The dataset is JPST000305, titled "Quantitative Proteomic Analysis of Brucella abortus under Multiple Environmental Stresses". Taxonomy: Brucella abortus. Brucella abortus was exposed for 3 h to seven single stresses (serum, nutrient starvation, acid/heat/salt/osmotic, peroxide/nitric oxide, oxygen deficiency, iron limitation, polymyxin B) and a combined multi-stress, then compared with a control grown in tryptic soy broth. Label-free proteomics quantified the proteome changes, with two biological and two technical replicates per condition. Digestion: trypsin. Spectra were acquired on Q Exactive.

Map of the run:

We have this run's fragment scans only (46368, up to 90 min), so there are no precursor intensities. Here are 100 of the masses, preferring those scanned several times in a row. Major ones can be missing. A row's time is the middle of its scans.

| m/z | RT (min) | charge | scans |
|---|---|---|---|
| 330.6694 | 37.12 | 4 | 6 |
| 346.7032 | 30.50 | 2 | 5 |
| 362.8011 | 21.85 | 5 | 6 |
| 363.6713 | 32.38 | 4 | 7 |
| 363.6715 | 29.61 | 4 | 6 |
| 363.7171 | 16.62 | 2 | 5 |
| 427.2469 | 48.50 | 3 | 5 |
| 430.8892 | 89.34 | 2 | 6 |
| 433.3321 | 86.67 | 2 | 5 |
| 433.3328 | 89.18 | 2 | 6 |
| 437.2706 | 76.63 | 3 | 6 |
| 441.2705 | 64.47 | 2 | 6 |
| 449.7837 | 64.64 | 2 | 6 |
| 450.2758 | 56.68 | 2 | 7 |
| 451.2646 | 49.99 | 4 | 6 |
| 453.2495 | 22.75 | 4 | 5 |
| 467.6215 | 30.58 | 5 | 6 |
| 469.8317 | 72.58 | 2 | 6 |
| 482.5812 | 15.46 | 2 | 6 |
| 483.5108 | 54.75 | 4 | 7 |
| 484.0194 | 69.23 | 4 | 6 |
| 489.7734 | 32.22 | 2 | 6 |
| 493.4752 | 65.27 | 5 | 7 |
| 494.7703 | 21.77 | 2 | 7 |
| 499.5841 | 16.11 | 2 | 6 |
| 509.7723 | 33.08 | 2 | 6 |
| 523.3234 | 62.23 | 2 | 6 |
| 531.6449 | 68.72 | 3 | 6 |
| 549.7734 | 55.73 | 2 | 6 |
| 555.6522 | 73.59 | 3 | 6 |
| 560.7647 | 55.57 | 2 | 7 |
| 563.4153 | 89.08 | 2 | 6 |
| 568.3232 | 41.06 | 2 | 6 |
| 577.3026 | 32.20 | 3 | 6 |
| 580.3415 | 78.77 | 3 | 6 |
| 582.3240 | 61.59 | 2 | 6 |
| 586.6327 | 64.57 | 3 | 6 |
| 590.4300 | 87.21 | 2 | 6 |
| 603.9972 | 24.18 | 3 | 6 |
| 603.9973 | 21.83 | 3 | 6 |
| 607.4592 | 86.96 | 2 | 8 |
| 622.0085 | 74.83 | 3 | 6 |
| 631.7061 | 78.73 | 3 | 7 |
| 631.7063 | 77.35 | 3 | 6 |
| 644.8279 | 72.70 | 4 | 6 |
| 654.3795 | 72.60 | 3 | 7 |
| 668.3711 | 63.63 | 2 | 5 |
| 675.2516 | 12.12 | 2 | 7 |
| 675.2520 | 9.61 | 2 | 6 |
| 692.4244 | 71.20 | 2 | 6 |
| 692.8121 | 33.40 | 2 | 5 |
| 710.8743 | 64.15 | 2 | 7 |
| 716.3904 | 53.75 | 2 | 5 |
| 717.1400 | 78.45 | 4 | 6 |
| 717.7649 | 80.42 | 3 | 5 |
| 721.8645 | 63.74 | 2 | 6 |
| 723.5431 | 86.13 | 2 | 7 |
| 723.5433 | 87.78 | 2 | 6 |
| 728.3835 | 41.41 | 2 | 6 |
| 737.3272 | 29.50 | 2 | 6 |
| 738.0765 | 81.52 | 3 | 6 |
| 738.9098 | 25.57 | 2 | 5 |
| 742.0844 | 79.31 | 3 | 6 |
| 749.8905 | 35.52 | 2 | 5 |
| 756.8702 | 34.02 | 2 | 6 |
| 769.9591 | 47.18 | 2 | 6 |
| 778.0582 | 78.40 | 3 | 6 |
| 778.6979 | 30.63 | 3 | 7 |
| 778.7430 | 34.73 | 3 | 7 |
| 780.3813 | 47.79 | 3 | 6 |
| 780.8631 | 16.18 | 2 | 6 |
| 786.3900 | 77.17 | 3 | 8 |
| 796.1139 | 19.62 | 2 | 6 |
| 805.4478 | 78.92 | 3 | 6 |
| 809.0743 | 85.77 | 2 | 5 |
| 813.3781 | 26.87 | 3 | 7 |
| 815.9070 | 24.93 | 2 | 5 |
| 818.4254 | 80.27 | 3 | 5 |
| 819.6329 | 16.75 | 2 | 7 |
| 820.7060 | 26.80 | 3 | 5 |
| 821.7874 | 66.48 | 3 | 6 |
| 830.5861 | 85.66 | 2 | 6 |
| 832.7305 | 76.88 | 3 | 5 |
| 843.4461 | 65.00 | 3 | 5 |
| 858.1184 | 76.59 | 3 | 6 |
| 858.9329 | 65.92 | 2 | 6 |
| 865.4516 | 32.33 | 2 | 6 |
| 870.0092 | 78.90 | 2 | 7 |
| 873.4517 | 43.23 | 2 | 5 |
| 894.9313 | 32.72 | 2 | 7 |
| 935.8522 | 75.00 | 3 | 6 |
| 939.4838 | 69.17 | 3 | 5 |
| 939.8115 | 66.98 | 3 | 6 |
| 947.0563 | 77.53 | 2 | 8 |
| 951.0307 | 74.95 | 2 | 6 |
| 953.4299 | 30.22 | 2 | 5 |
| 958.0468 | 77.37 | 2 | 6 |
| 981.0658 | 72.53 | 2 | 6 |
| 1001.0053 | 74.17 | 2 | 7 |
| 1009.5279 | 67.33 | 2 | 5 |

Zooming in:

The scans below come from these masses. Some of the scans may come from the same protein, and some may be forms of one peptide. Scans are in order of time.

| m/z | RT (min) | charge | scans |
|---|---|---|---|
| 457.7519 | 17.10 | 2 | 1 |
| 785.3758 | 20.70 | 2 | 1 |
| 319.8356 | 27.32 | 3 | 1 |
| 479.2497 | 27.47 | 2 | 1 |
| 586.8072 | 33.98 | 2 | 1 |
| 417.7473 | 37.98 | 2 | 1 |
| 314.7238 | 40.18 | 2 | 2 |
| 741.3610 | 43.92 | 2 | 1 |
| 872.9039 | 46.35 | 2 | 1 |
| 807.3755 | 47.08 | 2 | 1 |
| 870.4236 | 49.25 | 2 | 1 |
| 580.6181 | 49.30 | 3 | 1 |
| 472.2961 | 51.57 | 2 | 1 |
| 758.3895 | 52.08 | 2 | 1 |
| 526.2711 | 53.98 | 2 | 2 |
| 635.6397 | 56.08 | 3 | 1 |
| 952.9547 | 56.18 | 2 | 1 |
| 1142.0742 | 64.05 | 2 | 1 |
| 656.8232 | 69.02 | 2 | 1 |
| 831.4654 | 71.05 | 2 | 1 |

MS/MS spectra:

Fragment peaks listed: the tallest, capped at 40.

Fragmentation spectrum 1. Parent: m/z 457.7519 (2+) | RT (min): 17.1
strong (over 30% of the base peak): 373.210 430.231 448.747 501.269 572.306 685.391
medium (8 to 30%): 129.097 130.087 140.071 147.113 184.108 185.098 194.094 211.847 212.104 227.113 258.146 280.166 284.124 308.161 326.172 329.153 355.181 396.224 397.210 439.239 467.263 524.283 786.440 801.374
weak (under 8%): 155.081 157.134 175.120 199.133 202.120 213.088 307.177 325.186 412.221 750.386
Peaks accounted for: 147.113: y1, 373.210: y3, 430.231: y4, 501.269: y5, 572.306: y6, 685.391: y7, 786.440: y8, 130.087: y1-NH3, 258.146: y2-H2O, 412.221: y4-H2O, 212.104: b2-H2O, 213.088: b2-NH3, 325.186: b3-H2O, 326.172: b3-NH3, 396.224: b4-H2O, 397.210: b4-NH3, 467.263: b5-H2O, 524.283: b6-H2O, 750.386: b8-H2O, 202.120: a2, 448.747: parent-H2O^2, 155.081: int. GP, 284.124: int. GPE
Sequence: QTLAAGPEK 0.99
Protein: Ubiquinone biosynthesis protein UbiU (ubiU, Q577A6)

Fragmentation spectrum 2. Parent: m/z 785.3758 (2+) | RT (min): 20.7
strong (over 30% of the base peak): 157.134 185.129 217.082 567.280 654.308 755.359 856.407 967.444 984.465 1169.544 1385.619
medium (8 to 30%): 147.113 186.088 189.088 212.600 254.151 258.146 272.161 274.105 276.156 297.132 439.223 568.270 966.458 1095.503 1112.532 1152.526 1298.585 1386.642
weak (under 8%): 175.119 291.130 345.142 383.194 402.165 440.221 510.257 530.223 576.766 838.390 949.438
Peaks accounted for: 147.113: y1, 276.156: y2, 439.223: y3, 510.257: y4, 567.280: y5, 654.308: y6, 755.359: y7, 856.407: y8, 984.465: y9, 1112.532: y10, 1169.544: y11, 1298.585: y12, 1385.619: y13, 185.129: b2, 272.161: b3, 258.146: y2-H2O, 838.390: y8-H2O, 966.458: y9-H2O, 967.444: y9-NH3, 1095.503: y10-NH3, 1152.526: y11-NH3, 576.766: y11-NH3^2, 254.151: b3-H2O, 383.194: b4-H2O, 568.270: b6-H2O, 157.134: a2, 186.088: int. GQ, 189.088: int. TS, 217.082: int. SE, 274.105: int. SEG, 402.165: int. SEGQ
Sequence: ALSEGQQTTSGAYEK 0.99
Protein: Ubiquinone biosynthesis protein UbiU (ubiU, Q577A6)

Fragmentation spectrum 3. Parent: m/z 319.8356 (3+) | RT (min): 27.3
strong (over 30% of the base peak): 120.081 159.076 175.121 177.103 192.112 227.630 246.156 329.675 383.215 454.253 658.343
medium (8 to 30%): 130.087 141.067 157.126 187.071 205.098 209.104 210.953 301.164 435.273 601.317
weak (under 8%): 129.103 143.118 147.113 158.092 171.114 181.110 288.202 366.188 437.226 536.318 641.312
Peaks accounted for: 175.121: y1, 246.156: y2, 383.215: y3, 192.112: y3^2, 454.253: y4, 227.630: y4^2, 601.317: y5, 301.164: y5^2, 658.343: y6, 329.675: y6^2, 187.071: b2, 158.092: y1-NH3, 366.188: y3-NH3, 437.226: y4-NH3, 641.312: y6-NH3, 159.076: a2, 143.118: int. IG-CO, 171.114: int. IG, 177.103: int. GF-CO, 181.110: int. AH-CO, 205.098: int. GF, 209.104: int. AH, 120.081: Imm-F
Sequence: DAIGFAHAR 0.99
Protein: Ubiquinone biosynthesis protein UbiU (ubiU, Q577A6)

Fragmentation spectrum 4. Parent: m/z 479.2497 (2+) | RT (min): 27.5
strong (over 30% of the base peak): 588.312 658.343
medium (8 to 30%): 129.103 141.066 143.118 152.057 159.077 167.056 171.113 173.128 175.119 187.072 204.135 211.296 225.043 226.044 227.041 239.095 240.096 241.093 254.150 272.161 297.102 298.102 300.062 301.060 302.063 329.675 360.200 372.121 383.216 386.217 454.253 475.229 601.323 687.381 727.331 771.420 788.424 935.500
The same neutral mass as scan 3, at another charge and at about the same time. Shared peaks include scan 3's b2, y1, y3, y4, y5, y6 and y6^2.
Peaks accounted for: 175.119: y1, 383.216: y3, 454.253: y4, 601.323: y5, 658.343: y6, 329.675: y6^2, 771.420: y7, 386.217: y7^2, 187.072: b2, 159.077: a2, 272.161: a3
Sequence: DAIGFAHAR 0.99
Protein: Ubiquinone biosynthesis protein UbiU (ubiU, Q577A6)

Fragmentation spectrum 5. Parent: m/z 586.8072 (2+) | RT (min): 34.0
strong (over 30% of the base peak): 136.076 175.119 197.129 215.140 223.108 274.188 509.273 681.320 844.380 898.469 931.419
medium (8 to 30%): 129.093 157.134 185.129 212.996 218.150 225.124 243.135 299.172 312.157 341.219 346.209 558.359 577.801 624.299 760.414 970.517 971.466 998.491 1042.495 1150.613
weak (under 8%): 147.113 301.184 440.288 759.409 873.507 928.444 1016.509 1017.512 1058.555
Peaks accounted for: none made
Sequence: none found
A peptide near this m/z would explain some peaks: ELSYGDYGAAK [z=2] - 147.113: y1, 218.150: y2, 243.135: b2, 346.209: y4, 509.273: y5, 624.299: y6, 681.320: y7, 844.380: y8, 931.419: y9

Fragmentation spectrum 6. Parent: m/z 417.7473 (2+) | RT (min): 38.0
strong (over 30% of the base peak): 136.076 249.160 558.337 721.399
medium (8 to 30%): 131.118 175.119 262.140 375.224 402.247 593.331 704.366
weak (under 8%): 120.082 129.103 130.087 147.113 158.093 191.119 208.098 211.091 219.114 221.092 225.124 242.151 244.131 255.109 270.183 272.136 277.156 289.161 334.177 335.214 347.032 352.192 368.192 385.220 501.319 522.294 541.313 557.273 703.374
Peaks accounted for: 175.119: y1, 289.161: y2, 402.247: y3, 501.319: y4, 558.337: y5, 721.399: y6, 277.156: b2, 334.177: b3, 158.093: y1-NH3, 272.136: y2-NH3, 385.220: y3-NH3, 541.313: y5-NH3, 704.366: y6-NH3, 249.160: a2, 221.092: int. YG, 270.183: int. GVL, 136.076: Imm-Y
Sequence: LYGVLNR 0.99
Protein: Glutathione S-transferase family protein (BruAb1_0645, Q57EB4)

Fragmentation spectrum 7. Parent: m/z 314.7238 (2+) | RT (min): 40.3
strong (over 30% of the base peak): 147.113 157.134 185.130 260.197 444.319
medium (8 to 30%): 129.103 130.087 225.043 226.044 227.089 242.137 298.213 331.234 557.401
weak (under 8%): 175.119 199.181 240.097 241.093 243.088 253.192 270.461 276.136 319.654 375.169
Peaks accounted for: none made
Sequence: unidentified

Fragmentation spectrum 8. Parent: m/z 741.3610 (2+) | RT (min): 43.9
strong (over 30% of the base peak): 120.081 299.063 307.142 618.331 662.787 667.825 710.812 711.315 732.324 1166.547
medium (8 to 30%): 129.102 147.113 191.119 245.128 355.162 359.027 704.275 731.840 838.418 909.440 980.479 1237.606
Peaks accounted for: 147.113: y1, 307.142: y2, 618.331: y5, 838.418: y7, 909.440: y8, 980.479: y9, 1166.547: y11, 1237.606: y12, 667.825: y13^2, 245.128: b2, 129.102: y1-H2O, 355.162: int. PAGE, 120.081: Imm-F
Sequence: FPAGEAAGYPTLC[+57.0215]K 0.99
Protein: Ubiquinone biosynthesis protein UbiU (ubiU, Q577A6)

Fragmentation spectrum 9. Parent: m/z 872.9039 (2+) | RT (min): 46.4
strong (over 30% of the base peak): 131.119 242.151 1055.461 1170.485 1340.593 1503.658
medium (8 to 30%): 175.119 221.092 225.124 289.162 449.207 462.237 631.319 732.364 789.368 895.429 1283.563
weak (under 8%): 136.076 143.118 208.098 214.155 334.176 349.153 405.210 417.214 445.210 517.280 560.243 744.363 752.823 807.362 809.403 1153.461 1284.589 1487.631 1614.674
Peaks accounted for: 175.119: y1, 289.162: y2, 517.280: y4, 631.319: y5, 732.364: y6, 895.429: y7, 1055.461: y8, 1170.485: y9, 1283.563: y10, 1340.593: y11, 1503.658: y12, 242.151: b2, 405.210: b3, 462.237: b4, 1153.461: y9-NH3, 1614.674: y13-NH3, 807.362: y13-H2O^2, 225.124: b2-NH3, 445.210: b4-NH3, 214.155: a2, 221.092: int. YG, 334.176: int. YGI, 349.153: int. QYG, 449.207: int. YGID, 136.076: Imm-Y
Sequence: IQYGIDC[+57.0215]YTNEVNR 0.99
Protein: Glutathione S-transferase family protein (BruAb1_0645, Q57EB4)

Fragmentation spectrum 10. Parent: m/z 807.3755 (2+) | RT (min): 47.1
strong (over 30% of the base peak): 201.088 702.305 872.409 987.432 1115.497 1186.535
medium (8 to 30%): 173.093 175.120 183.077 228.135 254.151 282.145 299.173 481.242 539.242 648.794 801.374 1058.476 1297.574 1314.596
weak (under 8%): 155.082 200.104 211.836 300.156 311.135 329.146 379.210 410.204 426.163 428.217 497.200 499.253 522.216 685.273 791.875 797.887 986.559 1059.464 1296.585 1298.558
Peaks accounted for: 175.120: y1, 379.210: y3, 539.242: y4, 702.305: y5, 801.374: y6, 872.409: y7, 987.432: y8, 1058.476: y9, 1115.497: y10, 1186.535: y11, 1314.596: y12, 201.088: b2, 300.156: b3, 428.217: b4, 499.253: b5, 522.216: y4-NH3, 685.273: y5-NH3, 1296.585: y12-H2O, 1297.574: y12-NH3, 648.794: y12-H2O^2, 183.077: b2-H2O, 282.145: b3-H2O, 410.204: b4-H2O, 481.242: b5-H2O, 173.093: a2, 200.104: int. QA, 228.135: int. VQ, 299.173: int. AVQ
Sequence: EAVQAGADAVYC[+57.0215]GFR 0.99
Protein: Ubiquinone biosynthesis protein UbiU (ubiU, Q577A6)

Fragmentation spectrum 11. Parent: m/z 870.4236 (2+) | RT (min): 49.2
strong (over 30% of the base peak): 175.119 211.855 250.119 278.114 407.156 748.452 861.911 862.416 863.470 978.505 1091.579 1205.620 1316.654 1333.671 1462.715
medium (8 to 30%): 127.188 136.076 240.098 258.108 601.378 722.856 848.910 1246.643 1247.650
Peaks accounted for: 175.119: y1, 601.378: y5, 748.452: y6, 863.470: y7, 978.505: y8, 1091.579: y9, 1205.620: y10, 1333.671: y11, 1462.715: y12, 278.114: b2, 407.156: b3, 1316.654: y11-NH3, 722.856: y12-H2O^2, 250.119: a2, 861.911: parent-NH3^2, 240.098: int. EQ-H2O, 258.108: int. EQ, 136.076: Imm-Y, 862.416: parent-NH3^2 iso1
Sequence: NYEQNLDDFANLKR 0.99
Protein: Glutathione S-transferase family protein (BruAb1_0645, Q57EB4)

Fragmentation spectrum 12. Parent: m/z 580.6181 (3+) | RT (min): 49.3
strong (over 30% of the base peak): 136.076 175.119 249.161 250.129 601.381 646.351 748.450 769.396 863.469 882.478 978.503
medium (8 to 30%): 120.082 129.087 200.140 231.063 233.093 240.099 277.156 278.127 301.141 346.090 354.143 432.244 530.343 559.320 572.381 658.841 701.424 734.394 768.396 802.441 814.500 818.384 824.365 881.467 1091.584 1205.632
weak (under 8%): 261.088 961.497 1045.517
Same neutral mass as scan 11, at another charge and at about the same time. Shared peaks include that scan's y1, y5, y6, y7, y8, y9 and y10.
Peaks accounted for: 175.119: y1, 530.343: y4, 601.381: y5, 748.450: y6, 863.469: y7, 432.244: y7^2, 978.503: y8, 1091.584: y9, 1205.632: y10, 200.140: y3-NH3^2, 658.841: y11-NH3^2, 261.088: b2-NH3, 231.063: int. DD, 120.082: Imm-F, 136.076: Imm-Y
Sequence: NYEQNLDDFANLKR 0.99
Protein: Glutathione S-transferase family protein (BruAb1_0645, Q57EB4)

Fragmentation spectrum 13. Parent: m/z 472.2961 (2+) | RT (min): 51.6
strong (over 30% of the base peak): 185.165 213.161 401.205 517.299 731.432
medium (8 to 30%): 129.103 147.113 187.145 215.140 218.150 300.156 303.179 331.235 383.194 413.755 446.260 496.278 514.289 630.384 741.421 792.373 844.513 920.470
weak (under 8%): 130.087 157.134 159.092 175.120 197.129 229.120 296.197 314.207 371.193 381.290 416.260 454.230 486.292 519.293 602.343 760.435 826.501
Peaks accounted for: 147.113: y1, 218.150: y2, 331.235: y3, 446.260: y4, 517.299: y5, 630.384: y6, 731.432: y7, 844.513: y8, 213.161: b2, 314.207: b3, 129.103: y1-H2O, 130.087: y1-NH3, 826.501: y8-H2O, 413.755: y8-H2O^2, 296.197: b3-H2O, 185.165: a2, 187.145: int. LT-CO, 197.129: int. LT-H2O, 215.140: int. LT, 229.120: int. DI, 300.156: int. IAD, 371.193: int. ADIA, 401.205: int. TIAD
Sequence: VLTIADIAK 0.99
Protein: Ubiquinone biosynthesis protein UbiU (ubiU, Q577A6)

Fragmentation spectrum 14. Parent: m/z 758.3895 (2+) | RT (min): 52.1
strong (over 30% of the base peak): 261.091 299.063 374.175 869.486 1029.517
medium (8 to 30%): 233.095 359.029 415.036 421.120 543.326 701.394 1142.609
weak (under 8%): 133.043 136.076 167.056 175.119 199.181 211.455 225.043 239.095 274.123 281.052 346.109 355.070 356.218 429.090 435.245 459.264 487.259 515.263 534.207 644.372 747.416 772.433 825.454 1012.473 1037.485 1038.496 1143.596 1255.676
Peaks accounted for: 175.119: y1, 543.326: y5, 644.372: y6, 701.394: y7, 772.433: y8, 869.486: y9, 435.245: y9^2, 1029.517: y10, 515.263: y10^2, 1142.609: y11, 1255.676: y12, 261.091: b2, 374.175: b3, 487.259: b4, 233.095: a2, 459.264: a4, 274.123: int. IC[+57.0215], 356.218: int. ELI, 133.043: Imm-C(cam)
Sequence: MELIC[+57.0215]PAGTPSALR 0.99
Protein: Ubiquinone biosynthesis protein UbiU (ubiU, Q577A6)

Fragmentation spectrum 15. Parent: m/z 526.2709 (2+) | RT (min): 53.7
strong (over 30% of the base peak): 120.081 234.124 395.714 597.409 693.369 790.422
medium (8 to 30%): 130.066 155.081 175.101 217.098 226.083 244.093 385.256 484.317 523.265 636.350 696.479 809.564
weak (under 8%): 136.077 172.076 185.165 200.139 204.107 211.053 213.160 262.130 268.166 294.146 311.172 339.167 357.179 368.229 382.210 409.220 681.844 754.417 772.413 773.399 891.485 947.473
Peaks accounted for: 409.220: y3, 523.265: y4, 636.350: y5, 693.369: y6, 790.422: y7, 395.714: y7^2, 772.413: y7-H2O, 773.399: y7-NH3, 234.124: a2, 155.081: int. PG, 268.166: int. PGL, 382.210: int. PGLN, 120.081: Imm-F
Sequence: NFPGLNFSR 0.99
Protein: Ubiquinone biosynthesis protein UbiU (ubiU, Q577A6)
Probably mixed in: ENIVLVPIR [z=2] - 244.093: b2, 357.179: b3, 385.256: y3, 597.409: y5, 696.479: y6, 809.564: y7

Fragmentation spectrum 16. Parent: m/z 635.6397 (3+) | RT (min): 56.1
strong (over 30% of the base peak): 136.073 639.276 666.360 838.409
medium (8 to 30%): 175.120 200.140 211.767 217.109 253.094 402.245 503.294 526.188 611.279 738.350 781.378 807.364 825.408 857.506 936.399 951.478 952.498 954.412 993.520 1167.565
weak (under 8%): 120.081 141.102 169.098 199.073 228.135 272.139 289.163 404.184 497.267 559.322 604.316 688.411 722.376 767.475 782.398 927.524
Peaks accounted for: 175.120: y1, 289.163: y2, 402.245: y3, 503.294: y4, 666.360: y5, 781.378: y6, 838.409: y7, 951.478: y8, 1167.565: y10, 253.094: b2, 526.188: b5, 639.276: b6, 738.350: b7, 954.412: b9, 272.139: y2-NH3, 807.364: b8-H2O, 404.184: b8-H2O^2, 936.399: b9-H2O, 611.279: b12-H2O^2, 200.140: int. IN-CO, 228.135: int. IN, 136.073: Imm-Y
Sequence: HDGSELVSELGDYTINR 0.99
Protein: Ubiquinone biosynthesis protein UbiU (ubiU, Q577A6)

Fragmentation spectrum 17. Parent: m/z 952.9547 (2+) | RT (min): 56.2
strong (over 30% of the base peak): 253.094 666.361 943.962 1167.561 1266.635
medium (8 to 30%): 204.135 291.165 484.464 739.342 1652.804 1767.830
The same neutral mass as scan 16, at another charge and at about the same time. Recurring here: that scan's b2, y5 and y10.
Peaks accounted for: 666.361: y5, 1167.561: y10, 1266.635: y11, 1652.804: y15, 1767.830: y16, 253.094: b2, 943.962: parent-H2O^2
Sequence: HDGSELVSELGDYTINR 0.90
Protein: Ubiquinone biosynthesis protein UbiU (ubiU, Q577A6)

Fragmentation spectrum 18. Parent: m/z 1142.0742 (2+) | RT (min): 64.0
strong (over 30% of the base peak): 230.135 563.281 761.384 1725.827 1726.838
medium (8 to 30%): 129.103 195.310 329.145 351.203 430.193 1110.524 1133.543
Peaks accounted for: 351.203: y3, 563.281: y5, 761.384: y7, 1110.524: y9, 329.145: b3, 430.193: b4, 129.103: y1-H2O
Sequence: AEQTKPIELYYWPTPN[+0.9840]GFK 0.90
Protein: Glutathione S-transferase family protein (BruAb1_0645, Q57EB4)

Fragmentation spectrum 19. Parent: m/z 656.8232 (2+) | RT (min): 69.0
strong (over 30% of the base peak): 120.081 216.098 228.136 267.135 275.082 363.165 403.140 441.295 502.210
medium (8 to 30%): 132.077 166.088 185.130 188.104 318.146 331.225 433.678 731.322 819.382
Peaks accounted for: 166.088: y1, 267.135: y2, 275.082: b2, 403.140: b3, 502.210: b4, 819.382: b7, 363.165: y3-H2O, 731.322: b6-NH3, 185.130: int. AI, 188.104: int. NT-CO, 216.098: int. NT, 228.136: int. QV, 120.081: Imm-F
Sequence: NC[+57.0215]QVFVAINTF 0.99
Protein: Ubiquinone biosynthesis protein UbiU (ubiU, Q577A6)

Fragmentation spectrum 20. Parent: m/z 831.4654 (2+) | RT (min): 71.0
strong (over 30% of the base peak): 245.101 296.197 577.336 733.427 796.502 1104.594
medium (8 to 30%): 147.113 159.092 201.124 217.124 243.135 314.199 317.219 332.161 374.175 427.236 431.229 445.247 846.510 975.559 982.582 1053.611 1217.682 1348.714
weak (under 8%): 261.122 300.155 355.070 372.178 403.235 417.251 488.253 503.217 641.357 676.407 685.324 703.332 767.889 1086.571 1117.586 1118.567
Peaks accounted for: 147.113: y1, 317.219: y3, 577.336: y5, 676.407: y6, 733.427: y7, 846.510: y8, 975.559: y9, 1104.594: y10, 1217.682: y11, 1348.714: y12, 201.124: b2, 445.247: b4, 1086.571: y10-H2O, 296.197: b3-H2O, 427.236: b4-H2O, 417.251: a4, 243.135: int. LE, 261.122: int. PY, 300.155: int. ELG, 332.161: int. PYA, 372.178: int. LEE, 374.175: int. MLE, 431.229: int. VPYA, 503.217: int. MLEE
Sequence: ISIMLEELGVPYAVK 0.99
Protein: Glutathione S-transferase family protein (BruAb1_0645, Q57EB4)

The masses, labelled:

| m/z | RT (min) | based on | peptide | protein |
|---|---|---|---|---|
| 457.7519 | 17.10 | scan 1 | QTLAAGPEK | ubiU |
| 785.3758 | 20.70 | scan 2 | ALSEGQQTTSGAYEK | ubiU |
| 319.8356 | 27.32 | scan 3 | DAIGFAHAR | ubiU |
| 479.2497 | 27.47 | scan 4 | DAIGFAHAR | ubiU |
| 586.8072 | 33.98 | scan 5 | unknown | - |
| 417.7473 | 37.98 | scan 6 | LYGVLNR | Glutathione S-transferase family protein (Q57EB4) |
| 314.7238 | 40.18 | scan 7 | unknown | - |
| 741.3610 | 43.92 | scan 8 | FPAGEAAGYPTLC[+57.0215]K | ubiU |
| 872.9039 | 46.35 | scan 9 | IQYGIDC[+57.0215]YTNEVNR | Glutathione S-transferase family protein (Q57EB4) |
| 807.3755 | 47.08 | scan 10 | EAVQAGADAVYC[+57.0215]GFR | ubiU |
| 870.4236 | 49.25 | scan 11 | NYEQNLDDFANLKR | Glutathione S-transferase family protein (Q57EB4) |
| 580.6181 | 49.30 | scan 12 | NYEQNLDDFANLKR | Glutathione S-transferase family protein (Q57EB4) |
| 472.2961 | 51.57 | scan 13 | VLTIADIAK | ubiU |
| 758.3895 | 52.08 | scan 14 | MELIC[+57.0215]PAGTPSALR | ubiU |
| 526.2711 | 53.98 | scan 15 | NFPGLNFSR | ubiU |
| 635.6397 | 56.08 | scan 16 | HDGSELVSELGDYTINR | ubiU |
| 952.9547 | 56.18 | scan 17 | HDGSELVSELGDYTINR | ubiU |
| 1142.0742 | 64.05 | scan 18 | AEQTKPIELYYWPTPN[+0.9840]GFK | Glutathione S-transferase family protein (Q57EB4) |
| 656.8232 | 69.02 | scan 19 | NC[+57.0215]QVFVAINTF | ubiU |
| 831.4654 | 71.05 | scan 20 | ISIMLEELGVPYAVK | Glutathione S-transferase family protein (Q57EB4) |

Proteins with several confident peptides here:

- Scans 1, 2, 3, 4, 8, 10, 13, 14, 15, 16, 17 and 19: 10 peptides of Ubiquinone biosynthesis protein UbiU (ubiU, Q577A6). These scans cover residues 1-29, 36-44, 49-68, 143-151, 203-233, 290-298 and 308-322 of its 325 residues.
- Scans 6, 9, 11, 12, 18 and 20: 5 peptides of Glutathione S-transferase family protein (BruAb1_0645, Q57EB4). These scans cover residues 2-35, 131-151 and 179-192 of its 236 residues.